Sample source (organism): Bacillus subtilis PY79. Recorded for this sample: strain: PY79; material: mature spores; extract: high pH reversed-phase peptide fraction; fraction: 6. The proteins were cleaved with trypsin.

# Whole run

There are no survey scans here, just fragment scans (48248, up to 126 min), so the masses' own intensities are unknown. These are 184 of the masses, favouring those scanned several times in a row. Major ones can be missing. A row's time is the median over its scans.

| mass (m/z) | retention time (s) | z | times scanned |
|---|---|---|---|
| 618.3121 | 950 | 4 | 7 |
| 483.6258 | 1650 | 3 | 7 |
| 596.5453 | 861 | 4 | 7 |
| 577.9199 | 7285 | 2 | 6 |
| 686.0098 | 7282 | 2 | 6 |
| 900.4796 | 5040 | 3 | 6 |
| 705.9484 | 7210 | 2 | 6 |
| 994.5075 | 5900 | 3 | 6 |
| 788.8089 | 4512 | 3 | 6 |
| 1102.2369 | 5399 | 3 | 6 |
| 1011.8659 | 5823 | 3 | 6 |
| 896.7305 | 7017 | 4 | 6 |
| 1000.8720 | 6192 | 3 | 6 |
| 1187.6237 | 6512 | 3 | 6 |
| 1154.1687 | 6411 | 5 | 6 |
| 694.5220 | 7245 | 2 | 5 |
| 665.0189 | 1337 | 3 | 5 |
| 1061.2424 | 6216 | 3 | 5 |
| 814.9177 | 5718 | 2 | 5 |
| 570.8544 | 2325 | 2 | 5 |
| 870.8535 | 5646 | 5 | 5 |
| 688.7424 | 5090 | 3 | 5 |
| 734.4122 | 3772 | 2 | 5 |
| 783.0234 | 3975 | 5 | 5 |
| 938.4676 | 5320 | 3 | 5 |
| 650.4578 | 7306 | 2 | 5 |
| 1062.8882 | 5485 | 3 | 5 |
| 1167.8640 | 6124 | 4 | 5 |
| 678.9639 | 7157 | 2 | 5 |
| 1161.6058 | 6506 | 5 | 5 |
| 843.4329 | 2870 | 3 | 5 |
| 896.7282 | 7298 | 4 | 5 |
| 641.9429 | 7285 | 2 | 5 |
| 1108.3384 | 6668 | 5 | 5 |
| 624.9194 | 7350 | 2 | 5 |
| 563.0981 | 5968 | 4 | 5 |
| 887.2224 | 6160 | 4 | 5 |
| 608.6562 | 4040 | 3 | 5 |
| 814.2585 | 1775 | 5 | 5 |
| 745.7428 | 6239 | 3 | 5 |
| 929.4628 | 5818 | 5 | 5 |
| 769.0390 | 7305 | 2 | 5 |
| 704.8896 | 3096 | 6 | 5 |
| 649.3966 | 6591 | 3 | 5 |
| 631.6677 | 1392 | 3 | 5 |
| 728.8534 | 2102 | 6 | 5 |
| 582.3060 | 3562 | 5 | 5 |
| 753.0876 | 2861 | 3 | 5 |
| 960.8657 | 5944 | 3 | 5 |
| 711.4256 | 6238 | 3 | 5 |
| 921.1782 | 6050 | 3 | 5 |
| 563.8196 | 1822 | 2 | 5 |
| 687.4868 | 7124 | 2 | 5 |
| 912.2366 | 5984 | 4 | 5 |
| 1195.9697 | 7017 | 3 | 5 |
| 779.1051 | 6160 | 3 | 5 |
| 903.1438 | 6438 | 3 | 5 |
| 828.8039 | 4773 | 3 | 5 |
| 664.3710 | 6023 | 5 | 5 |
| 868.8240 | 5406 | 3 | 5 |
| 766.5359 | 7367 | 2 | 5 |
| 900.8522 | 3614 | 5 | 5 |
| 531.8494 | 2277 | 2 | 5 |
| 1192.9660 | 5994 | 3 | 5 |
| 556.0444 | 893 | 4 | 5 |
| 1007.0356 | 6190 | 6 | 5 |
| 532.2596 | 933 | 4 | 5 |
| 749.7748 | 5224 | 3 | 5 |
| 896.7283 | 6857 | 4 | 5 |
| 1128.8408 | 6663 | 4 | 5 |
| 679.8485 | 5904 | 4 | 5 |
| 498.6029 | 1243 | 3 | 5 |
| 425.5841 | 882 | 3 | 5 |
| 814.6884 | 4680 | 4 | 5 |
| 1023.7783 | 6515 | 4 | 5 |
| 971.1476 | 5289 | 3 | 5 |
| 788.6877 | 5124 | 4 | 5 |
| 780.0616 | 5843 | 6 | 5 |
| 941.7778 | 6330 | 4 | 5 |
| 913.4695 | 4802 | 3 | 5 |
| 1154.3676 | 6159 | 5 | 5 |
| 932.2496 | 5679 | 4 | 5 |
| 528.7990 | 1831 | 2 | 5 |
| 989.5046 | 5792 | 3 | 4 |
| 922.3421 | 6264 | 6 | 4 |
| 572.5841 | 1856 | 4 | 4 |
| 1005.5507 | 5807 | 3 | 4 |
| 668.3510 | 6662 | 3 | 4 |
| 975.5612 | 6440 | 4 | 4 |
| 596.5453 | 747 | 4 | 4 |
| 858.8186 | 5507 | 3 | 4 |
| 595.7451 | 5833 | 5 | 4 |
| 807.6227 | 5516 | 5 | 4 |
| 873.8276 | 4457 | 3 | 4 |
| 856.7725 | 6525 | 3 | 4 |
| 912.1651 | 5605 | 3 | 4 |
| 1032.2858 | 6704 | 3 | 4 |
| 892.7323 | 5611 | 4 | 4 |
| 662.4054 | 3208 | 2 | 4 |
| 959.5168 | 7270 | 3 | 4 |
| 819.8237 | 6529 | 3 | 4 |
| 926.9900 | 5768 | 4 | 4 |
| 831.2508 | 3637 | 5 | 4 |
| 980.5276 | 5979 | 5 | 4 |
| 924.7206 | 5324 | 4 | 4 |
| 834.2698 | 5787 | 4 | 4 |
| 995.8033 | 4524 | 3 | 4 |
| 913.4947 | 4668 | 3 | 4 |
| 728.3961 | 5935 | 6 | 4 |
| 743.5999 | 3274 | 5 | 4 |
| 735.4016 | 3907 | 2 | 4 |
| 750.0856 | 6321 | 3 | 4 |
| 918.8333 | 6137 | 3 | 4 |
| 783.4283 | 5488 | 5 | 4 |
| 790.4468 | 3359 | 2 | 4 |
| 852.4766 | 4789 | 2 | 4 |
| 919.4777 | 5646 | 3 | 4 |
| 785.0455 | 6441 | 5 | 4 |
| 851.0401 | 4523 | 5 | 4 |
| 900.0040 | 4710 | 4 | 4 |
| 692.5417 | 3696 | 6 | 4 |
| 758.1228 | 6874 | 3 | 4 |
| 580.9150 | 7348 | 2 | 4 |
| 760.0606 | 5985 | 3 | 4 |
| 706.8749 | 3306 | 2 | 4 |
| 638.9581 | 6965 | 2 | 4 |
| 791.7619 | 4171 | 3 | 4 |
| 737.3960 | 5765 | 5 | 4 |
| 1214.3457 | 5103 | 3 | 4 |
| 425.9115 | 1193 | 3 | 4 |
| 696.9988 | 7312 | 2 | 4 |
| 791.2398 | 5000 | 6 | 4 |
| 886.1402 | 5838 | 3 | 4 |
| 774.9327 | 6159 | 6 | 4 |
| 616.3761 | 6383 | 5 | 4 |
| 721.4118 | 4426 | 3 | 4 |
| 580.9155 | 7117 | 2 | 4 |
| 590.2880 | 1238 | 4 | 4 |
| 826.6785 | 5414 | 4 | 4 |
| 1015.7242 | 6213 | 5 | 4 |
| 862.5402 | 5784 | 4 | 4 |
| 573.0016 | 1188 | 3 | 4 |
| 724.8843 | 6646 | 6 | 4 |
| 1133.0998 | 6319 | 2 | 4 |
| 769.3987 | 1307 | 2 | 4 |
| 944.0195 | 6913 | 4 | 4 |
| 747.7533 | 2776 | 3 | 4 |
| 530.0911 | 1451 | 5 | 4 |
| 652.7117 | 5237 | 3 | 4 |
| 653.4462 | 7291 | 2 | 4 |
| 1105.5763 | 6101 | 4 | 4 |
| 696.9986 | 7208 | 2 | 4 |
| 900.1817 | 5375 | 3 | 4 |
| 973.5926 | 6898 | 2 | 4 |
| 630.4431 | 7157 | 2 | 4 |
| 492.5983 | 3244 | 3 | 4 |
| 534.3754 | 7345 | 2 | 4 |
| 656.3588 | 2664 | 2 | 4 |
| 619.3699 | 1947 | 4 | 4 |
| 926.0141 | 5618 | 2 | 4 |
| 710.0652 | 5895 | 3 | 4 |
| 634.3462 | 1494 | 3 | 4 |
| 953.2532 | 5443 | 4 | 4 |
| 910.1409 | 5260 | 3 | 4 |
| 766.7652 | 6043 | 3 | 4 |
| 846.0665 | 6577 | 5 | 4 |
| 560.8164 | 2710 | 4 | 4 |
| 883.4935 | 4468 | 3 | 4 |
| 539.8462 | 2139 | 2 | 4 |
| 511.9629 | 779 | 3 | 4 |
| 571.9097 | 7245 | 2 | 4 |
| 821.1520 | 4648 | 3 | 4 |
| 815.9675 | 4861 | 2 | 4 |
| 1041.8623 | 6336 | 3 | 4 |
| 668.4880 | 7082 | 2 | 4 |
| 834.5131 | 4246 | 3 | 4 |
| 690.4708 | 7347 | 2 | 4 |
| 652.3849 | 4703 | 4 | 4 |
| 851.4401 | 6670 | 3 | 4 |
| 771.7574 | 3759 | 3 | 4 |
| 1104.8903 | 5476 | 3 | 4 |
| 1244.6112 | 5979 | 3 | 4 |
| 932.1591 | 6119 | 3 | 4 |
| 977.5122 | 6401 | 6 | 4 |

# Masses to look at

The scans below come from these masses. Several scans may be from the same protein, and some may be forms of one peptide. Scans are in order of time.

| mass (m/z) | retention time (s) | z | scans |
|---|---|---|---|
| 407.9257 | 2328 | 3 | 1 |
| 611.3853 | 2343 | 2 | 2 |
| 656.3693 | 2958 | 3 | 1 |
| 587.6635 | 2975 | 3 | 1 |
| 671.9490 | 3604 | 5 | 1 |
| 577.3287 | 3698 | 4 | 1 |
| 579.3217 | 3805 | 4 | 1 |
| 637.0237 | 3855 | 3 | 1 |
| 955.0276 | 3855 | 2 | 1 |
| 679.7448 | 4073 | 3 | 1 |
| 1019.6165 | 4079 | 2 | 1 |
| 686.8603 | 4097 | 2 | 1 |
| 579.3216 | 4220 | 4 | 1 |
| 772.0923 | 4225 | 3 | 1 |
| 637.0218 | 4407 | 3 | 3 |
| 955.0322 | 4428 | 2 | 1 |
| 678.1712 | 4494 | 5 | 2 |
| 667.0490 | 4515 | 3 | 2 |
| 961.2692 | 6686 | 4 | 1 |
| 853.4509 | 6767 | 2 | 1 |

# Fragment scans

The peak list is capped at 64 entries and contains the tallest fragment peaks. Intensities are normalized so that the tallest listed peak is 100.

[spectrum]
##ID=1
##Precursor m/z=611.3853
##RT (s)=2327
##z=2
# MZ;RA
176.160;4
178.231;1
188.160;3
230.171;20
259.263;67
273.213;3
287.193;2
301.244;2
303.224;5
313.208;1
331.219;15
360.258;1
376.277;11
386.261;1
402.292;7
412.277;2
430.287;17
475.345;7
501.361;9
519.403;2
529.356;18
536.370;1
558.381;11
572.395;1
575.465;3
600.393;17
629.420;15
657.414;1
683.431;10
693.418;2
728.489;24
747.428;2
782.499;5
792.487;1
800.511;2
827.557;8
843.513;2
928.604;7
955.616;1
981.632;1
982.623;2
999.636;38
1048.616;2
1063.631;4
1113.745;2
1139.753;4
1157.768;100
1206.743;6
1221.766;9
Candidate: [TMT6plex]-TVVAM[Oxidation]VK[TMT6plex]
Confidence in the match: 99%
Other contenders: nothing close
From: Probable fructose-bisphosphate aldolase (fbaA, P13243)
Fragment matches: 376.277 (y1+); 475.345 (y2+); 693.418 (y4+); 792.487 (y5+); 331.219 (b1+); 430.287 (b2+); 529.356 (b3+); 600.393 (b4+); 747.428 (b5+); 558.381 (y3-CH4SO+); 629.420 (y4-CH4SO+); 728.489 (y5-CH4SO+); 827.557 (y6-CH4SO+); 412.277 (b2-H2O+); 683.431 (b5-CH4SO+); 782.499 (b6-CH4SO+); 303.224 (a1+); 402.292 (a2+); 501.361 (a3+); 572.395 (a4+); 1221.766 (precursor+); 230.171 (cleaved tag)

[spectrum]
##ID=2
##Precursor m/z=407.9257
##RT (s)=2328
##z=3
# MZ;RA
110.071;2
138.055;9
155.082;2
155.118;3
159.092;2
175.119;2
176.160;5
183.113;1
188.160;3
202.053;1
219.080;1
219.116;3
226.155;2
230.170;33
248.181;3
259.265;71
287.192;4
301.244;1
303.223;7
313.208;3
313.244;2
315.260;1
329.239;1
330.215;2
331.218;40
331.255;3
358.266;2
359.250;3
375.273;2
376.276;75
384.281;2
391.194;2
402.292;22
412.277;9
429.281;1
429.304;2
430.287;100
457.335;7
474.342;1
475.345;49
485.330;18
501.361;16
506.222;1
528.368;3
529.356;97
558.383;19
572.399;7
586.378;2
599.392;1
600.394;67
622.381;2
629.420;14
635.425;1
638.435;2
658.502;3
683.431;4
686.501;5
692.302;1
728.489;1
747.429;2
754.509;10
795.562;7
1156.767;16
The same neutral mass as scan 1, in a different charge state and at about the same time. Shared peaks include that scan's b1+, b2+, b3+, b4+, b5+, y1+ and y2+.
Candidate: [TMT6plex]-TVVAM[Oxidation]VK[TMT6plex]
Confidence in the match: 99%
Other contenders: nothing close
From: Probable fructose-bisphosphate aldolase (fbaA, P13243)
Fragment matches: 376.276 (y1+); 475.345 (y2+); 622.381 (y3+); 331.218 (b1+); 430.287 (b2+); 529.356 (b3+); 600.394 (b4+); 747.429 (b5+); 358.266 (y1-H2O+); 359.250 (y1-NH3+); 457.335 (y2-H2O+); 558.383 (y3-CH4SO+); 629.420 (y4-CH4SO+); 728.489 (y5-CH4SO+); 412.277 (b2-H2O+); 683.431 (b5-CH4SO+); 303.223 (a1+); 402.292 (a2+); 501.361 (a3+); 572.399 (a4+); 219.080 (int AM[Oxidation]); 230.170 (cleaved tag)

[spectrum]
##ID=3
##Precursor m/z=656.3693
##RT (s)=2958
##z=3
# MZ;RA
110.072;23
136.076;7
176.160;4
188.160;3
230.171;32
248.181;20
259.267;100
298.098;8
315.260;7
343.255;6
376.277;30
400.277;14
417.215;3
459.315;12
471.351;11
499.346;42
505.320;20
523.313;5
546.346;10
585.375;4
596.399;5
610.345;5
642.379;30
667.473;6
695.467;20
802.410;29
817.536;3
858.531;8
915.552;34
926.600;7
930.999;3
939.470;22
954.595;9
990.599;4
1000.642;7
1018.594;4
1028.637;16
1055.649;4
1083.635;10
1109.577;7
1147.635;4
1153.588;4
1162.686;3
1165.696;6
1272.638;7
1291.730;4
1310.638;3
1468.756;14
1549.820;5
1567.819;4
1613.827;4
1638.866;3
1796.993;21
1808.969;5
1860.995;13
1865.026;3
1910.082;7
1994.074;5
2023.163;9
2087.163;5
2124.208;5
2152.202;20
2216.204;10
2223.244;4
Candidate: [TMT6plex]-IGVPVYGIHC[Carbamidomethyl]HEK[TMT6plex]
Confidence in the match: 99%
Other contenders: nothing close
From: Sporulation-specific protease YabG (yabG, P37548)
Fragment matches: 376.277 (y1+); 505.320 (y2+); 642.379 (y3+); 802.410 (y4+); 939.470 (y5+); 1109.577 (y7+); 1272.638 (y8+); 1468.756 (y10+); 1567.819 (y11+); 343.255 (b1+); 400.277 (b2+); 499.346 (b3+); 596.399 (b4+); 695.467 (b5+); 858.531 (b6+); 915.552 (b7+); 1028.637 (b8+); 1165.696 (b9+); 1549.820 (y11-H2O+); 315.260 (a1+); 471.351 (a3+); 667.473 (a5+); 1000.642 (a8+); 298.098 (int HC[Carbamidomethyl]); 417.215 (int PVYG); 110.072 (imm H); 136.076 (imm Y); 230.171 (cleaved tag)

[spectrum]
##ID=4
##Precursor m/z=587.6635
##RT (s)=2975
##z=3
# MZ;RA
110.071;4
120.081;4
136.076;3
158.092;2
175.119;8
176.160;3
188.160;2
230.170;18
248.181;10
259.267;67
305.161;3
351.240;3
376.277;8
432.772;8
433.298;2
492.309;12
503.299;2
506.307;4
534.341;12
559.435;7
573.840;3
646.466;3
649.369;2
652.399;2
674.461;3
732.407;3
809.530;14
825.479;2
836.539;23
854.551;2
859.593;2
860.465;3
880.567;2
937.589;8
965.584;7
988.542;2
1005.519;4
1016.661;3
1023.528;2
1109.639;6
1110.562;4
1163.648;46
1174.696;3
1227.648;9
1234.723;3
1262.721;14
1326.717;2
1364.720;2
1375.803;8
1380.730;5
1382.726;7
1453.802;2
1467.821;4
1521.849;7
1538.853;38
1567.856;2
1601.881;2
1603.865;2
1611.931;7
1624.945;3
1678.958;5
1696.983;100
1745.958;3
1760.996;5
Candidate: [TMT6plex]-K[TMT6plex]SYQM[Oxidation]DVLFR
Confidence in the match: 90%
Other contenders: nothing close
From: Sporulation-specific protease YabG (yabG, P37548)
Fragment matches: 175.119 (y1+); 534.341 (y4+); 649.369 (y5+); 674.461 (b2+); 965.584 (b4+); 1227.648 (b6+); 1326.717 (b7+); 158.092 (y1-NH3+); 305.161 (y2-NH3+); 732.407 (y6-CH4SO+); 860.465 (y7-CH4SO+); 1023.528 (y8-CH4SO+); 1110.562 (y9-CH4SO+); 1163.648 (b6-CH4SO+); 1262.721 (b7-CH4SO+); 1375.803 (b8-CH4SO+); 559.435 (a1+); 646.466 (a2+); 809.530 (a3+); 937.589 (a4+); 120.081 (imm F); 136.076 (imm Y); 230.170 (cleaved tag)

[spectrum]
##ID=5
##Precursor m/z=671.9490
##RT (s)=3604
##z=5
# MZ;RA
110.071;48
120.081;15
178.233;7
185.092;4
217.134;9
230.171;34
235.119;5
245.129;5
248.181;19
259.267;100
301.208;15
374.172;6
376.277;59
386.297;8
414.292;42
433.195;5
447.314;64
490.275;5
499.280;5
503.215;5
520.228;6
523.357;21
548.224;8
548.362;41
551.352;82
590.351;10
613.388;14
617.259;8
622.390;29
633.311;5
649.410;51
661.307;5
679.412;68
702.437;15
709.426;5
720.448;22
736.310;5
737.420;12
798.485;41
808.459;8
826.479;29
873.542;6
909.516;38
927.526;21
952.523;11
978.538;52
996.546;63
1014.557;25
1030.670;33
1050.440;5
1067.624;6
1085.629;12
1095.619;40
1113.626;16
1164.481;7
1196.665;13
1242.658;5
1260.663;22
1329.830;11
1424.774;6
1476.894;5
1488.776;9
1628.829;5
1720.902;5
Candidate: [TMT6plex]-AIHAGFTSVM[Oxidation]IDASHHPFEENVATTAK[TMT6plex]
Confidence in the match: 99%
Other contenders: nothing close
From: Probable fructose-bisphosphate aldolase (fbaA, P13243)
Fragment matches: 376.277 (y1+); 447.314 (y2+); 548.362 (y3+); 649.410 (y4+); 720.448 (y5+); 301.208 (b1+); 414.292 (b2+); 551.352 (b3+); 622.390 (b4+); 679.412 (b5+); 826.479 (b6+); 927.526 (b7+); 1014.557 (b8+); 1113.626 (b9+); 1260.663 (b10+); 1488.776 (b12+); 702.437 (y5-H2O+); 909.516 (b7-H2O+); 996.546 (b8-H2O+); 1095.619 (b9-H2O+); 1196.665 (b10-CH4SO+); 1242.658 (b10-H2O+); 1424.774 (b12-CH4SO+); 1628.829 (b14-H2O+); 386.297 (a2+); 523.357 (a3+); 798.485 (a6+); 1085.629 (a9+); 217.134 (int PF-CO); 235.119 (int HP); 245.129 (int PF); 374.172 (int PFE); 433.195 (int ASHH); 503.215 (int PFEE); 617.259 (int PFEEN); 110.071 (imm H); 120.081 (imm F); 230.171 (cleaved tag)

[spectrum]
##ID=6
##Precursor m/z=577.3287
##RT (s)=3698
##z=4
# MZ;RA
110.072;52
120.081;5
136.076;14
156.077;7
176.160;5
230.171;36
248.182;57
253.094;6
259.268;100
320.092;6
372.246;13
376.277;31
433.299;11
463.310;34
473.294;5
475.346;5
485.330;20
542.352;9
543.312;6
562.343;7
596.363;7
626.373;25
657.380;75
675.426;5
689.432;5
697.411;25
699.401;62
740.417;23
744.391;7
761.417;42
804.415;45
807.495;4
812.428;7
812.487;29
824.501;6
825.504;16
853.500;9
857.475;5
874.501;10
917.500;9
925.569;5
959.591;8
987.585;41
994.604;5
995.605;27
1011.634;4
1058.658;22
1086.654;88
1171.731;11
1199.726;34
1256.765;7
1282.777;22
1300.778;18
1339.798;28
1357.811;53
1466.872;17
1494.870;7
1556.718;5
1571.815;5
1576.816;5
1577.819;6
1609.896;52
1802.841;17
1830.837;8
Candidate: [TMT6plex]-YRPDILVITGHDAYSK[TMT6plex]
Confidence in the match: 99%
Other contenders: nothing close
From: Sporulation-specific protease YabG (yabG, P37548)
Fragment matches: 376.277 (y1+); 463.310 (y2+); 626.373 (y3+); 697.411 (y4+); 761.417 (b4+); 874.501 (b5+); 987.585 (b6+); 1086.654 (b7+); 1300.778 (b9+); 1357.811 (b10+); 1494.870 (b11+); 1609.896 (b12+); 744.391 (b4-NH3+); 857.475 (b5-NH3+); 1282.777 (b9-H2O+); 1339.798 (b10-H2O+); 959.591 (a6+); 1058.658 (a7+); 1466.872 (a11+); 253.094 (int HD); 110.072 (imm H); 136.076 (imm Y); 230.171 (cleaved tag)

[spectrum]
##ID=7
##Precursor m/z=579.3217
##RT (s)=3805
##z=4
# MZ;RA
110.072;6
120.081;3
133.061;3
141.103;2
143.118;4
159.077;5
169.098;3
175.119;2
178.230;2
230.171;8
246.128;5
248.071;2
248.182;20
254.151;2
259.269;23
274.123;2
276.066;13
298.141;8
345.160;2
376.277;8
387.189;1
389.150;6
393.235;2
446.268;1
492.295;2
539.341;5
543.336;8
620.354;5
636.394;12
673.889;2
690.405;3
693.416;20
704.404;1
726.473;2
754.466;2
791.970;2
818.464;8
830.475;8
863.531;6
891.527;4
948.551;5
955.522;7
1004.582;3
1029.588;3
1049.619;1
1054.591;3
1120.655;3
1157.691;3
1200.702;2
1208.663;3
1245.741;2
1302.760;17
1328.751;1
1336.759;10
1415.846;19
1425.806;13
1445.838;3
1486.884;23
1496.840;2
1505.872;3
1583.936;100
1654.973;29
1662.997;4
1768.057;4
Candidate: [TMT6plex]-TGIDC[Carbamidomethyl]LAPALGSVHGPYK[TMT6plex]
Confidence in the match: 90%
Other contenders: nothing close
From: Probable fructose-bisphosphate aldolase (fbaA, P13243)
Fragment matches: 376.277 (y1+); 539.341 (y2+); 636.394 (y3+); 693.416 (y4+); 830.475 (y5+); 1425.806 (y12+); 620.354 (y10-H2O++); 1336.759 (y11-H2O+); 704.404 (y12-H2O++); 110.072 (imm H); 230.171 (cleaved tag)

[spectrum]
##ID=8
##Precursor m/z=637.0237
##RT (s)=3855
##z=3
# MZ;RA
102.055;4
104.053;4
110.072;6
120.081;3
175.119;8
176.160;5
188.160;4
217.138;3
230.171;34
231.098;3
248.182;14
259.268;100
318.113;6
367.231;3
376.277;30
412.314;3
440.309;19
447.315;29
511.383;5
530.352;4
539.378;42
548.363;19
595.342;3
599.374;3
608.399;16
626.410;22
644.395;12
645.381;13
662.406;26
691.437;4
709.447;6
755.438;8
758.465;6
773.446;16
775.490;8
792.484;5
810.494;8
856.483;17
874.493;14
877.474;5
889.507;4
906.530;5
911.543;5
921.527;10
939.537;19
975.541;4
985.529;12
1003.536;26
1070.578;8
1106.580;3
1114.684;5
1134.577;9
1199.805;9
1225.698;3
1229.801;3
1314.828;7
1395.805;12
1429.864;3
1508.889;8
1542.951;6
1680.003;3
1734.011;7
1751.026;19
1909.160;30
Candidate: [TMT6plex]-PLVSM[Oxidation]TEMLNTAK[TMT6plex]
Confidence in the match: 99%
Other contenders: nothing close
From: Probable fructose-bisphosphate aldolase (fbaA, P13243)
Fragment matches: 376.277 (y1+); 447.315 (y2+); 548.363 (y3+); 662.406 (y4+); 775.490 (y5+); 906.530 (y6+); 440.309 (b2+); 539.378 (b3+); 626.410 (b4+); 773.446 (b5+); 874.493 (b6+); 1003.536 (b7+); 1134.577 (b8+); 530.352 (y3-H2O+); 644.395 (y4-H2O+); 645.381 (y4-NH3+); 758.465 (y5-NH3+); 889.507 (y6-NH3+); 608.399 (b4-H2O+); 709.447 (b5-CH4SO+); 755.438 (b5-H2O+); 810.494 (b6-CH4SO+); 856.483 (b6-H2O+); 939.537 (b7-CH4SO+); 985.529 (b7-H2O+); 1070.578 (b8-CH4SO+); 412.314 (a2+); 511.383 (a3+); 975.541 (a7+); 1106.580 (a8+); 231.098 (int TE); 102.055 (imm E); 104.053 (imm M); 230.171 (cleaved tag)

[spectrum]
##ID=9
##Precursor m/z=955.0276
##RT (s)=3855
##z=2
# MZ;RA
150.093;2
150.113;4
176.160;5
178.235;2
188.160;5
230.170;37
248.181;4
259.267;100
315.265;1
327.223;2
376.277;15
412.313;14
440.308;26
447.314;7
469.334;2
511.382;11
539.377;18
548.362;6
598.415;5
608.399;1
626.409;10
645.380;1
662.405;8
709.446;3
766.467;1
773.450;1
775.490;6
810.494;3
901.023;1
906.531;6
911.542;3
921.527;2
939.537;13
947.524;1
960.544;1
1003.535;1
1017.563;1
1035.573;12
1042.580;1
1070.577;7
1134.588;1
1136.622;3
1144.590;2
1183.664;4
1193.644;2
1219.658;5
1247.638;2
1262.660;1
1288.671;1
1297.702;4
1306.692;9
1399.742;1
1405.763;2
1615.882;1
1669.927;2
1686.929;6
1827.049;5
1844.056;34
Same neutral mass as scan 8, in a different charge state and at about the same time. Recurring here: that scan's b5+, b7+, y1+, y2+, y3+, y4+, y5+ and y6+.
Candidate: [TMT6plex]-PLVSM[Oxidation]TEMLNTAK[TMT6plex]
Confidence in the match: 99%
Other contenders: nothing close
From: Probable fructose-bisphosphate aldolase (fbaA, P13243)
Fragment matches: 376.277 (y1+); 447.314 (y2+); 548.362 (y3+); 662.405 (y4+); 775.490 (y5+); 906.531 (y6+); 1035.573 (y7+); 1136.622 (y8+); 327.223 (b1+); 440.308 (b2+); 539.377 (b3+); 626.409 (b4+); 773.450 (b5+); 1003.535 (b7+); 645.380 (y4-NH3+); 1017.563 (y7-H2O+); 1219.658 (y9-CH4SO+); 1306.692 (y10-CH4SO+); 1405.763 (y11-CH4SO+); 608.399 (b4-H2O+); 709.446 (b5-CH4SO+); 810.494 (b6-CH4SO+); 939.537 (b7-CH4SO+); 1070.577 (b8-CH4SO+); 1183.664 (b9-CH4SO+); 1297.702 (b10-CH4SO+); 412.313 (a2+); 511.382 (a3+); 598.415 (a4+); 230.170 (cleaved tag)

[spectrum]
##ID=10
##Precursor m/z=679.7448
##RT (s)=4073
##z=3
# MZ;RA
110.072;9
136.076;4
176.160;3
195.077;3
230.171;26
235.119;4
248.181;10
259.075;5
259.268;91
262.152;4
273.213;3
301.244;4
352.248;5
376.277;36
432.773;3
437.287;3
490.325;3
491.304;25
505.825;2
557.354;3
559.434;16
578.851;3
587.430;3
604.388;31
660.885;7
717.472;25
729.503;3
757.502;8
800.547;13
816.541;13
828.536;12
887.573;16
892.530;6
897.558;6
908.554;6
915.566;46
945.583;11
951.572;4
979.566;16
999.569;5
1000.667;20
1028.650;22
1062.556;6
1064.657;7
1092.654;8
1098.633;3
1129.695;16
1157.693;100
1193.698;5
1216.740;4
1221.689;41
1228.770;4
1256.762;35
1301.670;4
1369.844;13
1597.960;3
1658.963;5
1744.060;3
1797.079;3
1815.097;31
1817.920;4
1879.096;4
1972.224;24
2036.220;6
Candidate: [TMT6plex]-K[TMT6plex]M[Oxidation]SASIEVLLDK[TMT6plex]
Confidence in the match: 99%
Other contenders: nothing close
From: Sporulation-specific protease YabG (yabG, P37548)
Fragment matches: 376.277 (y1+); 491.304 (y2+); 604.388 (y3+); 717.472 (y4+); 816.541 (y5+); 945.583 (y6+); 1216.740 (y9+); 587.430 (b1+); 892.530 (b4+); 979.566 (b5+); 1092.654 (b6+); 1221.689 (b7+); 660.885 (b8++); 757.502 (b3-CH4SO+); 828.536 (b4-CH4SO+); 915.566 (b5-CH4SO+); 1028.650 (b6-CH4SO+); 1157.693 (b7-CH4SO+); 1256.762 (b8-CH4SO+); 1369.844 (b9-CH4SO+); 1597.960 (b11-CH4SO+); 559.434 (a1+); 951.572 (a5+); 1064.657 (a6+); 1193.698 (a7+); 230.171 (cleaved tag)

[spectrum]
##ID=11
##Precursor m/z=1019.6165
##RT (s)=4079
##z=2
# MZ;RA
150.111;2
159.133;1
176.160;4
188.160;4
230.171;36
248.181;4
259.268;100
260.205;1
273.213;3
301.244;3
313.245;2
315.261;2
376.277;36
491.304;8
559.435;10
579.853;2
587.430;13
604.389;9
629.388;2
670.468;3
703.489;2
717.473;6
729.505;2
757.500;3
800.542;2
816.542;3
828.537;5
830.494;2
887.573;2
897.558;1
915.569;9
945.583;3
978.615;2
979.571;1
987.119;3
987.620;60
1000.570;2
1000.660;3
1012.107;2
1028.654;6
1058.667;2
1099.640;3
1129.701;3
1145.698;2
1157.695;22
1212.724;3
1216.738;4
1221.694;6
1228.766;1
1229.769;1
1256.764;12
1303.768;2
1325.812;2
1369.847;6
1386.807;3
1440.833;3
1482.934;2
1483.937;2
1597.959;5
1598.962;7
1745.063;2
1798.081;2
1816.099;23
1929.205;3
Candidate: [TMT6plex]-K[TMT6plex]M[Oxidation]SASIEVLLDK[TMT6plex] isolated at M+1
Confidence in the match: 99%
Other contenders: nothing close
From: Sporulation-specific protease YabG (yabG, P37548)
Fragment matches: 376.277 (y1+); 491.304 (y2+); 604.389 (y3+); 717.473 (y4+); 816.542 (y5+); 945.583 (y6+); 1058.667 (y7+); 1145.698 (y8+); 1216.738 (y9+); 1303.768 (y10+); 587.430 (b1+); 979.571 (b5+); 1221.694 (b7+); 1386.807 (y11-CH4SO+); 670.468 (b2-CH4SO+); 757.500 (b3-CH4SO+); 828.537 (b4-CH4SO+); 915.569 (b5-CH4SO+); 1028.654 (b6-CH4SO+); 1157.695 (b7-CH4SO+); 1256.764 (b8-CH4SO+); 1369.847 (b9-CH4SO+); 1482.934 (b10-CH4SO+); 1597.959 (b11-CH4SO+); 559.435 (a1+); 987.119 (precursor-CH4SO++); 230.171 (cleaved tag); 987.620 (precursor-CH4SO++ isotope); 1483.937 (b10-CH4SO+ isotope); 1598.962 (b11-CH4SO+ isotope)

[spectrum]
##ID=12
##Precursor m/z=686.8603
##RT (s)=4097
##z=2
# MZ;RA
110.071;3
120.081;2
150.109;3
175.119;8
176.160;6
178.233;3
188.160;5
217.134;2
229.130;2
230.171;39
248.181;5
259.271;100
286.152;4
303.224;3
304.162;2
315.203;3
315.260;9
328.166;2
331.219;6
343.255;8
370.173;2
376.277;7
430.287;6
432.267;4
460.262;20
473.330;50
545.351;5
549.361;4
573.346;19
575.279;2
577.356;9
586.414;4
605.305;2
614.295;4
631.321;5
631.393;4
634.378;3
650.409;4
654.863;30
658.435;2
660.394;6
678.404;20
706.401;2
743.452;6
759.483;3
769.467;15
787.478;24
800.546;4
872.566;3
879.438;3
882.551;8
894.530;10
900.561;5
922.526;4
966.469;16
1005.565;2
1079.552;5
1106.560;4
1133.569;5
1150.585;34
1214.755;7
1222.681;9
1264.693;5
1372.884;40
Candidate: [TMT6plex]-ISFTPFM[Oxidation]ER
Confidence in the match: 90%
Other contenders: nothing close
From: Sporulation-specific protease YabG (yabG, P37548)
Fragment matches: 175.119 (y1+); 304.162 (y2+); 343.255 (b1+); 430.287 (b2+); 577.356 (b3+); 678.404 (b4+); 922.526 (b6+); 286.152 (y2-H2O+); 631.321 (y5-CH4SO+); 879.438 (y7-CH4SO+); 966.469 (y8-CH4SO+); 660.394 (b4-H2O+); 1005.565 (b7-CH4SO+); 315.260 (a1+); 549.361 (a3+); 650.409 (a4+); 894.530 (a6+); 654.863 (precursor-CH4SO++); 120.081 (imm F); 230.171 (cleaved tag)

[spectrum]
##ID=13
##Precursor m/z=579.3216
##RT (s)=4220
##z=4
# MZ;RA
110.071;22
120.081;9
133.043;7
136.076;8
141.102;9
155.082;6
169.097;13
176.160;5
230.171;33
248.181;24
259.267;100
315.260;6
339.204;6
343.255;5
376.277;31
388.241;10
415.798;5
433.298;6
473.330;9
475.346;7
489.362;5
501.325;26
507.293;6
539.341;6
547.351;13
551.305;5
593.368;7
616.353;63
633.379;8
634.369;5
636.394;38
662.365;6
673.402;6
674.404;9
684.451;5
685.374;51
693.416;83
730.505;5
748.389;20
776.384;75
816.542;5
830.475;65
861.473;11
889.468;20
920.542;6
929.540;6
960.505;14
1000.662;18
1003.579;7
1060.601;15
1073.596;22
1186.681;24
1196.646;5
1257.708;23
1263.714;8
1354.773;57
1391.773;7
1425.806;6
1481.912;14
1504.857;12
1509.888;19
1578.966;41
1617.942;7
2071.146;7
The same precursor as scan 7, but 7 min later. The peaks in common include scan 7's y1+, y2+, y3+, y4+, y5+ and y12+.
Candidate: [TMT6plex]-TGIDC[Carbamidomethyl]LAPALGSVHGPYK[TMT6plex]
Confidence in the match: 99%
Other contenders: nothing close
From: Probable fructose-bisphosphate aldolase (fbaA, P13243)
Fragment matches: 376.277 (y1+); 539.341 (y2+); 636.394 (y3+); 693.416 (y4+); 830.475 (y5+); 929.540 (y6+); 1073.596 (y8+); 1186.681 (y9+); 1354.773 (y11+); 1425.806 (y12+); 388.241 (b2+); 501.325 (b3+); 616.353 (b4+); 776.384 (b5+); 889.468 (b6+); 960.505 (b7+); 473.330 (a3+); 748.389 (a5+); 861.473 (a6+); 141.102 (int AP-CO); 155.082 (int GP); 169.097 (int AP); 339.204 (int PALG); 110.071 (imm H); 133.043 (imm C(cam)); 136.076 (imm Y); 230.171 (cleaved tag)

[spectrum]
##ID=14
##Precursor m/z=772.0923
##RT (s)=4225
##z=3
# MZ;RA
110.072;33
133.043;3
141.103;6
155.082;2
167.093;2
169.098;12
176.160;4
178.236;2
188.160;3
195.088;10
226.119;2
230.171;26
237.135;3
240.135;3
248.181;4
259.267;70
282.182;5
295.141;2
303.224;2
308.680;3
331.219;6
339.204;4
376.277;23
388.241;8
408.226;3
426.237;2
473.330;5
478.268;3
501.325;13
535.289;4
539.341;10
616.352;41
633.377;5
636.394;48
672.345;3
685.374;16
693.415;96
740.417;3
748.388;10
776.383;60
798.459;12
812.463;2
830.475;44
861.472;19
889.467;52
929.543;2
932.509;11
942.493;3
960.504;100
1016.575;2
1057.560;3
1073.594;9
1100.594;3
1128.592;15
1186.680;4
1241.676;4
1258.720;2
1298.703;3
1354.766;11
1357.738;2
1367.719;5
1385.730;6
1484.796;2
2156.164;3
Same neutral mass as scan 13, in a different charge state and at about the same time. Shared peaks include that scan's y2+, y3+, y4+, y5+, y6+, y8+, y9+ and y11+.
Candidate: [TMT6plex]-TGIDC[Carbamidomethyl]LAPALGSVHGPYK[TMT6plex]
Confidence in the match: 99%
Other contenders: nothing close
From: Probable fructose-bisphosphate aldolase (fbaA, P13243)
Fragment matches: 376.277 (y1+); 539.341 (y2+); 636.394 (y3+); 693.415 (y4+); 830.475 (y5+); 929.543 (y6+); 1016.575 (y7+); 1073.594 (y8+); 1186.680 (y9+); 1354.766 (y11+); 331.219 (b1+); 388.241 (b2+); 501.325 (b3+); 616.352 (b4+); 776.383 (b5+); 889.467 (b6+); 960.504 (b7+); 1057.560 (b8+); 1128.592 (b9+); 1241.676 (b10+); 1298.703 (b11+); 1385.730 (b12+); 1484.796 (b13+); 942.493 (b7-H2O+); 1367.719 (b12-H2O+); 303.224 (a1+); 473.330 (a3+); 748.388 (a5+); 861.472 (a6+); 932.509 (a7+); 1100.594 (a9+); 1357.738 (a12+); 141.103 (int AP-CO); 155.082 (int GP); 167.093 (int HG-CO); 169.098 (int AP); 195.088 (int HG); 237.135 (int VH); 240.135 (int APA); 282.182 (int LAP); 339.204 (int PALG); 426.237 (int PALGS); 110.072 (imm H); 133.043 (imm C(cam)); 230.171 (cleaved tag)

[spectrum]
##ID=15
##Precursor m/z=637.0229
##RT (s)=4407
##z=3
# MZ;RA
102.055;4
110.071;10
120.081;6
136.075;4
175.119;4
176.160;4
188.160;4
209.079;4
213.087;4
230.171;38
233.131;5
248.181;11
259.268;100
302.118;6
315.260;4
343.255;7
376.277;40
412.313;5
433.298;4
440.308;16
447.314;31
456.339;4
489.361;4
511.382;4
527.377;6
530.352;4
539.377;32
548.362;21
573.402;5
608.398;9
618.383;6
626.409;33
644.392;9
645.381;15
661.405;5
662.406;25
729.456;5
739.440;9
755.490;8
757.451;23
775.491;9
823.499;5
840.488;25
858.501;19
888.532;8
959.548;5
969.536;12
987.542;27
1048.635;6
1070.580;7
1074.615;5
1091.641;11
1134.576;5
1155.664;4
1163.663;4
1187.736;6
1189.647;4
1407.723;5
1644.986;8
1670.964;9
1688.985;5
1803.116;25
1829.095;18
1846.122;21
The same precursor as scan 8, but 9 min later. A modification may sit on another residue here, which would move the fragments between the two sites. Recurring here: that scan's b3+, b4+, b8+, y1+, y2+, y3+, y4+ and y5+.
Candidate: [TMT6plex]-PLVSMTEM[Oxidation]LNTAK[TMT6plex]
Confidence in the match: 98%
Other contenders: nothing close
From: Probable fructose-bisphosphate aldolase (fbaA, P13243)
Fragment matches: 376.277 (y1+); 447.314 (y2+); 548.362 (y3+); 662.406 (y4+); 775.491 (y5+); 440.308 (b2+); 539.377 (b3+); 626.409 (b4+); 757.451 (b5+); 858.501 (b6+); 987.542 (b7+); 1134.576 (b8+); 530.352 (y3-H2O+); 644.392 (y4-H2O+); 645.381 (y4-NH3+); 608.398 (b4-H2O+); 739.440 (b5-H2O+); 840.488 (b6-H2O+); 969.536 (b7-H2O+); 1070.580 (b8-CH4SO+); 412.313 (a2+); 511.382 (a3+); 729.456 (a5+); 959.548 (a7+); 102.055 (imm E); 230.171 (cleaved tag)

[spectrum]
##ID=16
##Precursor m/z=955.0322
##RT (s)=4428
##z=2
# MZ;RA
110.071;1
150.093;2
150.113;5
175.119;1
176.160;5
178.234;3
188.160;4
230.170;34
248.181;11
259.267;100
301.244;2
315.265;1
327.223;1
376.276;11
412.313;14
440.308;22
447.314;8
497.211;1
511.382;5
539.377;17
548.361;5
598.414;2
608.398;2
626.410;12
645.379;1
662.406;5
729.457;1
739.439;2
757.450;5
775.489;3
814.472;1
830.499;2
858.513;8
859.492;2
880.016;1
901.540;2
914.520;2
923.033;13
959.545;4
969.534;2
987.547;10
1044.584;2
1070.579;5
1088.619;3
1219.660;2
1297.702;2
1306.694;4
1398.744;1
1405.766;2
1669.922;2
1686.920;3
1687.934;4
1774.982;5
The same neutral mass as scan 8, at another charge, but 10 min later. A modification may sit on another residue here, which would move the fragments between the two sites. Recurring here: that scan's b2+, b3+, b4+, y1+, y2+, y3+, y4+ and y5+.
Candidate: [TMT6plex]-PLVSMTEM[Oxidation]LNTAK[TMT6plex]
Confidence in the match: 99%
Other contenders: nothing close
From: Probable fructose-bisphosphate aldolase (fbaA, P13243)
Fragment matches: 376.276 (y1+); 447.314 (y2+); 548.361 (y3+); 662.406 (y4+); 775.489 (y5+); 327.223 (b1+); 440.308 (b2+); 539.377 (b3+); 626.410 (b4+); 757.450 (b5+); 987.547 (b7+); 645.379 (y4-NH3+); 1088.619 (y8-CH4SO+); 1219.660 (y9-CH4SO+); 1306.694 (y10-CH4SO+); 1405.766 (y11-CH4SO+); 608.398 (b4-H2O+); 739.439 (b5-H2O+); 969.534 (b7-H2O+); 1070.579 (b8-CH4SO+); 1297.702 (b10-CH4SO+); 1398.744 (b11-CH4SO+); 412.313 (a2+); 511.382 (a3+); 598.414 (a4+); 729.457 (a5+); 959.545 (a7+); 923.033 (precursor-CH4SO++); 230.170 (cleaved tag)

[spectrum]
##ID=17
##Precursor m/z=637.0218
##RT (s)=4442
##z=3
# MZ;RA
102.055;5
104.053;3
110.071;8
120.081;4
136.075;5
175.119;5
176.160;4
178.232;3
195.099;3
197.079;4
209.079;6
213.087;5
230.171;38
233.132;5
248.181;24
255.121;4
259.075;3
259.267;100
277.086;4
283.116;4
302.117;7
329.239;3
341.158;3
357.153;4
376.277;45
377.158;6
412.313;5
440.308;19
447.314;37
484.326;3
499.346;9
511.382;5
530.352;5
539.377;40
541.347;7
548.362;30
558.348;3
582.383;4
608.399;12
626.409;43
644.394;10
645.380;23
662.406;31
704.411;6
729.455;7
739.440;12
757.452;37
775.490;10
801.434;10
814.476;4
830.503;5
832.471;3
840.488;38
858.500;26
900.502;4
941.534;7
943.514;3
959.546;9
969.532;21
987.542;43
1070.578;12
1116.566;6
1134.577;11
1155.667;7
The same neutral mass as scan 9, at another charge, but 10 min later. A modification may sit on another residue here, which would move the fragments between the two sites. Recurring here: scan 9's b2+, b3+, b4+, y1+, y2+, y3+, y4+ and y5+.
Candidate: [TMT6plex]-PLVSMTEM[Oxidation]LNTAK[TMT6plex]
Confidence in the match: 99%
Other contenders: nothing close
From: Probable fructose-bisphosphate aldolase (fbaA, P13243)
Fragment matches: 376.277 (y1+); 447.314 (y2+); 548.362 (y3+); 662.406 (y4+); 775.490 (y5+); 440.308 (b2+); 539.377 (b3+); 626.409 (b4+); 757.452 (b5+); 858.500 (b6+); 987.542 (b7+); 1134.577 (b8+); 530.352 (y3-H2O+); 644.394 (y4-H2O+); 645.380 (y4-NH3+); 608.399 (b4-H2O+); 739.440 (b5-H2O+); 840.488 (b6-H2O+); 969.532 (b7-H2O+); 1070.578 (b8-CH4SO+); 1116.566 (b8-H2O+); 412.313 (a2+); 511.382 (a3+); 729.455 (a5+); 830.503 (a6+); 959.546 (a7+); 259.075 (int EM[Oxidation]-H2O); 277.086 (int EM[Oxidation]); 102.055 (imm E); 104.053 (imm M); 230.171 (cleaved tag)

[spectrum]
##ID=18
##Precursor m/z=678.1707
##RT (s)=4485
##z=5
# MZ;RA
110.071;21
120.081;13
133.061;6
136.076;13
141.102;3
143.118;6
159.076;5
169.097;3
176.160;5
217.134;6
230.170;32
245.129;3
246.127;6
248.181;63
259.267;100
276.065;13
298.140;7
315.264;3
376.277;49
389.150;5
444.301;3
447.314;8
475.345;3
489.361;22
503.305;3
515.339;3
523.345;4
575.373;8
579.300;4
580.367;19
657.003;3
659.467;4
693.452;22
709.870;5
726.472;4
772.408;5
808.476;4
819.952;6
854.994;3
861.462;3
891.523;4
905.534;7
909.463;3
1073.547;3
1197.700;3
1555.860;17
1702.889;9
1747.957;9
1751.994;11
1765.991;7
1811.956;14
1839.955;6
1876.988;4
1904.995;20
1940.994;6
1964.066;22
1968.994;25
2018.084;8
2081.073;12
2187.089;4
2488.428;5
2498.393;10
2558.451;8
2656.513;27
Relative to scan 7, this peptide measures about 1072.56 Da heavier. Recurring here: scan 7's y1+. Moved by the same mass: that scan's y4+ to 1765.991 (y12+ here), y12+ to 2498.393 (y20+ here).
Candidate: [TMT6plex]-TGIDC[Carbamidomethyl]LAPALGSVHGPYK[TMT6plex]GEPN[Deamidated]LGFK[TMT6plex]
Confidence in the match: 90%
Other contenders: nothing close
From: Probable fructose-bisphosphate aldolase (fbaA, P13243)
Fragment matches: 376.277 (y1+); 523.345 (y2+); 580.367 (y3+); 693.452 (y4+); 808.476 (y5+); 905.534 (y6+); 854.994 (y11++); 1765.991 (y12+); 2498.393 (y20+); 389.150 (int IDC[Carbamidomethyl]); 110.071 (imm H); 120.081 (imm F); 136.076 (imm Y); 230.170 (cleaved tag)

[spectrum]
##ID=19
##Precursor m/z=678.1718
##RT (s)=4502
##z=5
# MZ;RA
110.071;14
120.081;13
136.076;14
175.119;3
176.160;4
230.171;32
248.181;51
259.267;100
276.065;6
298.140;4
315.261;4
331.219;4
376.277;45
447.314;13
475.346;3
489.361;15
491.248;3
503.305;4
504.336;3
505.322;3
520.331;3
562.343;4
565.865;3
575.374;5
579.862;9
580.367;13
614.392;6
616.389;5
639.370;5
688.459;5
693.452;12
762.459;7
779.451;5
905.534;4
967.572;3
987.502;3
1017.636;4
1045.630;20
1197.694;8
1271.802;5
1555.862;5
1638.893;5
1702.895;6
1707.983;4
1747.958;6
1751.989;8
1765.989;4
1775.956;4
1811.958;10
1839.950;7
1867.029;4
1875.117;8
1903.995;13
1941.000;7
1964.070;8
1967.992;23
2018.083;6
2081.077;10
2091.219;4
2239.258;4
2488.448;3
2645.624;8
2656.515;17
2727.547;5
Same precursor as scan 18 and at about the same time. The peaks in common include scan 18's y1+, y3+, y4+, y6+ and y12+.
Candidate: [TMT6plex]-TGIDC[Carbamidomethyl]LAPALGSVHGPYK[TMT6plex]GEPN[Deamidated]LGFK[TMT6plex]
Confidence in the match: 85%
Other contenders: something unlisted (15%)
From: Probable fructose-bisphosphate aldolase (fbaA, P13243)
Fragment matches: 376.277 (y1+); 580.367 (y3+); 693.452 (y4+); 905.534 (y6+); 1765.989 (y12+); 331.219 (b1+); 110.071 (imm H); 120.081 (imm F); 136.076 (imm Y); 230.171 (cleaved tag)

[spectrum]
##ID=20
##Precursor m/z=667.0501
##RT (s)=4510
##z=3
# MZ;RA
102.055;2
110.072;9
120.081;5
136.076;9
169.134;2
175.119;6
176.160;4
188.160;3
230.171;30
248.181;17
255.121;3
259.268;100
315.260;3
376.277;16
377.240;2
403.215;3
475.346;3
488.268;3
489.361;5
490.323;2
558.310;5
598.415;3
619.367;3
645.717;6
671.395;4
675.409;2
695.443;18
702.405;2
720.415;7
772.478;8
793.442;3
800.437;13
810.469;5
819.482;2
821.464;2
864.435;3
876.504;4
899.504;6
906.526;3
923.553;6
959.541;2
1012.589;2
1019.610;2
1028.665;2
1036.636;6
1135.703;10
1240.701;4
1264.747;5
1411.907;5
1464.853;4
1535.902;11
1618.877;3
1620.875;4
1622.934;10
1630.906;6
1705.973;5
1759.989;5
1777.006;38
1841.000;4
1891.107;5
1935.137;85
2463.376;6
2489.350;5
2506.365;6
Candidate: [TMT6plex]-M[Oxidation]SASIEVLLDK[TMT6plex]YR
Confidence in the match: 99%
Other contenders: nothing close
From: Sporulation-specific protease YabG (yabG, P37548)
Fragment matches: 175.119 (y1+); 695.443 (y3+); 810.469 (y4+); 923.553 (y5+); 1036.636 (y6+); 1135.703 (y7+); 1264.747 (y8+); 1464.853 (y10+); 1535.902 (y11+); 1622.934 (y12+); 864.435 (b6+); 793.442 (y4-NH3+); 906.526 (y5-NH3+); 1019.610 (y6-NH3+); 558.310 (b4-CH4SO+); 671.395 (b5-CH4SO+); 800.437 (b6-CH4SO+); 899.504 (b7-CH4SO+); 1012.589 (b8-CH4SO+); 1240.701 (b10-CH4SO+); 645.717 (precursor-CH4SO+++); 102.055 (imm E); 136.076 (imm Y); 230.171 (cleaved tag)

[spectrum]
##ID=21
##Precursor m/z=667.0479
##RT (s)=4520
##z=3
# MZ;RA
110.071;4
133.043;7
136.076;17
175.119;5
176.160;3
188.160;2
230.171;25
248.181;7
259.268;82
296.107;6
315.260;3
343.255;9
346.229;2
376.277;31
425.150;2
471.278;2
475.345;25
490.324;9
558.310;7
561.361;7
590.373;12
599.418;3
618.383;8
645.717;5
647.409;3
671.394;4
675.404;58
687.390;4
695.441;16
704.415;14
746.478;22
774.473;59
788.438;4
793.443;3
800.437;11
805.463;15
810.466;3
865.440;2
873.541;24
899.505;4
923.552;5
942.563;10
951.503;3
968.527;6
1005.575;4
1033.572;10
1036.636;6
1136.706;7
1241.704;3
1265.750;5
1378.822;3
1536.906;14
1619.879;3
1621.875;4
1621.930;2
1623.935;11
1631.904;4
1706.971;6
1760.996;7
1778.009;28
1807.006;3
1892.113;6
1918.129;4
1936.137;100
Same precursor as scan 20 and at about the same time. Shared peaks include scan 20's y1+, y3+, y4+, y5+ and y6+.
Candidate: [TMT6plex]-M[Oxidation]SASIEVLLDK[TMT6plex]YR
Confidence in the match: 80%
Other contenders: something unlisted (20%)
From: Sporulation-specific protease YabG (yabG, P37548), if the peptide is right
Fragment matches: 175.119 (y1+); 695.441 (y3+); 810.466 (y4+); 923.552 (y5+); 1036.636 (y6+); 793.443 (y4-NH3+); 471.278 (b3-CH4SO+); 558.310 (b4-CH4SO+); 671.394 (b5-CH4SO+); 800.437 (b6-CH4SO+); 899.505 (b7-CH4SO+); 1807.006 (b12-H2O+); 645.717 (precursor-CH4SO+++); 136.076 (imm Y); 230.171 (cleaved tag)

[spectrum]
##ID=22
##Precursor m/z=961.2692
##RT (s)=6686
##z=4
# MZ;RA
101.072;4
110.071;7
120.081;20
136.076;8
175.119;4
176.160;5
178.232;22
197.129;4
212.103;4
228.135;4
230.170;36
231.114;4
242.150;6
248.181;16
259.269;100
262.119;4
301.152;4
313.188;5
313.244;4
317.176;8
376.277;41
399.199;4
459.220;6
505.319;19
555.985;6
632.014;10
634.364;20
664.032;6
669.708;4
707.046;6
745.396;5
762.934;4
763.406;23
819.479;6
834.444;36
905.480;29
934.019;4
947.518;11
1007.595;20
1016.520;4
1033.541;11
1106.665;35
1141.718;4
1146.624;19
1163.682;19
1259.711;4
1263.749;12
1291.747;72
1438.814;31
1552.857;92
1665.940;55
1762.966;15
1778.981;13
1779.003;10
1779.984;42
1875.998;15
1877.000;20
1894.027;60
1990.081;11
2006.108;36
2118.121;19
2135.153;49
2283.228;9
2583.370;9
Candidate: [TMT6plex]-EK[TMT6plex]GYAVGQFNLNNLEFTQAILQAAEEEK[TMT6plex]
Confidence in the match: 99%
Other contenders: nothing close
From: Probable fructose-bisphosphate aldolase (fbaA, P13243)
Fragment matches: 376.277 (y1+); 505.319 (y2+); 634.364 (y3+); 763.406 (y4+); 834.444 (y5+); 905.480 (y6+); 1033.541 (y7+); 1146.624 (y8+); 1259.711 (y9+); 1007.595 (b5+); 1106.665 (b6+); 1163.682 (b7+); 1291.747 (b8+); 1438.814 (b9+); 1552.857 (b10+); 1665.940 (b11+); 1779.984 (b12+); 1894.027 (b13+); 947.518 (b13++); 2283.228 (b16+); 2583.370 (b19+); 745.396 (y4-H2O+); 1016.520 (y7-NH3+); 1762.966 (b12-NH3+); 1877.000 (b13-NH3+); 1990.081 (b14-NH3+); 1263.749 (a8+); 228.135 (int NL); 242.150 (int LQ); 262.119 (int FN); 301.152 (int TQA); 313.188 (int QAI); 101.072 (imm Q); 120.081 (imm F); 136.076 (imm Y); 230.170 (cleaved tag)

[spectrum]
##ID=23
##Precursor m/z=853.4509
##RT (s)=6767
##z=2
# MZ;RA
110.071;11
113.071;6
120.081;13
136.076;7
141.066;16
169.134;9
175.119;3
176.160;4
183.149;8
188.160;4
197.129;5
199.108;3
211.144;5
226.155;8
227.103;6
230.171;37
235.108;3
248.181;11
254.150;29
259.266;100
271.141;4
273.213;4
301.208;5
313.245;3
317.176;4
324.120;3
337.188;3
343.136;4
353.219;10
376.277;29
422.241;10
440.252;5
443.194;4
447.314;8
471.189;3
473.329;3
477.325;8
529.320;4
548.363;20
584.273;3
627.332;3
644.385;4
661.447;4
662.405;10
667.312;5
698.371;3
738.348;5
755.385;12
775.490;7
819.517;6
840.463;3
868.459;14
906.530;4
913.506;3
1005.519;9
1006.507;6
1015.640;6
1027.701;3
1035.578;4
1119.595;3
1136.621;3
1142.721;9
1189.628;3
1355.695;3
Compared with scan 9, this peptide measures about 203.15 Da lighter. Recurring here: that scan's y1+, y2+, y3+, y4+, y5+, y6+, y7+ and y8+.
Candidate: [Acetyl]-PLVSMTEMLNTAK[TMT6plex]
Confidence in the match: 90%
Other contenders: nothing close
From: Probable fructose-bisphosphate aldolase (fbaA, P13243)
Fragment matches: 376.277 (y1+); 447.314 (y2+); 548.363 (y3+); 662.405 (y4+); 775.490 (y5+); 906.530 (y6+); 1035.578 (y7+); 1136.621 (y8+); 1119.595 (y8-NH3+); 230.171 (cleaved tag)

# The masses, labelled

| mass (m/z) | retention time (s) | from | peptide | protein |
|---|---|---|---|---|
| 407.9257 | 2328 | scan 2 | [TMT6plex]-TVVAM[Oxidation]VK[TMT6plex] | fbaA |
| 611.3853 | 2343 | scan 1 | [TMT6plex]-TVVAM[Oxidation]VK[TMT6plex] | fbaA |
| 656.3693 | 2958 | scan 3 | [TMT6plex]-IGVPVYGIHC[Carbamidomethyl]HEK[TMT6plex] | yabG |
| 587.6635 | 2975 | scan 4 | [TMT6plex]-K[TMT6plex]SYQM[Oxidation]DVLFR | yabG |
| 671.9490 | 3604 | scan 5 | [TMT6plex]-AIHAGFTSVM[Oxidation]IDASHHPFEENVATTAK[TMT6plex] | fbaA |
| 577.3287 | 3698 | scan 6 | [TMT6plex]-YRPDILVITGHDAYSK[TMT6plex] | yabG |
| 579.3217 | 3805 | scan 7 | [TMT6plex]-TGIDC[Carbamidomethyl]LAPALGSVHGPYK[TMT6plex] | fbaA |
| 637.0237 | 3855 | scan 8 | [TMT6plex]-PLVSM[Oxidation]TEMLNTAK[TMT6plex] | fbaA |
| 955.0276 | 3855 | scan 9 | [TMT6plex]-PLVSM[Oxidation]TEMLNTAK[TMT6plex] | fbaA |
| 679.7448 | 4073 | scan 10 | [TMT6plex]-K[TMT6plex]M[Oxidation]SASIEVLLDK[TMT6plex] | yabG |
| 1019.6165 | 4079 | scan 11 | [TMT6plex]-K[TMT6plex]M[Oxidation]SASIEVLLDK[TMT6plex] isolated at M+1 | yabG |
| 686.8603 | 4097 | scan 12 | [TMT6plex]-ISFTPFM[Oxidation]ER | yabG |
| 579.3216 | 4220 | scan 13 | [TMT6plex]-TGIDC[Carbamidomethyl]LAPALGSVHGPYK[TMT6plex] | fbaA |
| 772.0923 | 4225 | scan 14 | [TMT6plex]-TGIDC[Carbamidomethyl]LAPALGSVHGPYK[TMT6plex] | fbaA |
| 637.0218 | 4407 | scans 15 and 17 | [TMT6plex]-PLVSMTEM[Oxidation]LNTAK[TMT6plex] | fbaA |
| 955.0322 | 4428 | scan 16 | [TMT6plex]-PLVSMTEM[Oxidation]LNTAK[TMT6plex] | fbaA |
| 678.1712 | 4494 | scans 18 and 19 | [TMT6plex]-TGIDC[Carbamidomethyl]LAPALGSVHGPYK[TMT6plex]GEPN[Deamidated]LGFK[TMT6plex] | fbaA |
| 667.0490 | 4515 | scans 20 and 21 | [TMT6plex]-M[Oxidation]SASIEVLLDK[TMT6plex]YR | yabG |
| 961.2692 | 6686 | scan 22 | [TMT6plex]-EK[TMT6plex]GYAVGQFNLNNLEFTQAILQAAEEEK[TMT6plex] | fbaA |
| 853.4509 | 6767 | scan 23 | [Acetyl]-PLVSMTEMLNTAK[TMT6plex] | fbaA |

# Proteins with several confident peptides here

- Scans 1, 2, 5, 7, 8, 9, 13, 14, 15, 16, 17, 18, 19, 22 and 23: 6 peptides of Probable fructose-bisphosphate aldolase (fbaA, P13243). These scans cover residues 2-42, 62-68, 96-122 and 168-193 of its 285 residues.
- Scans 3, 4, 6, 10, 11, 12 and 20: 6 peptides of Sporulation-specific protease YabG (yabG, P37548). These scans cover residues 12-21, 131-171 and 247-255 of its 290 residues. Scan 21 may belong here too.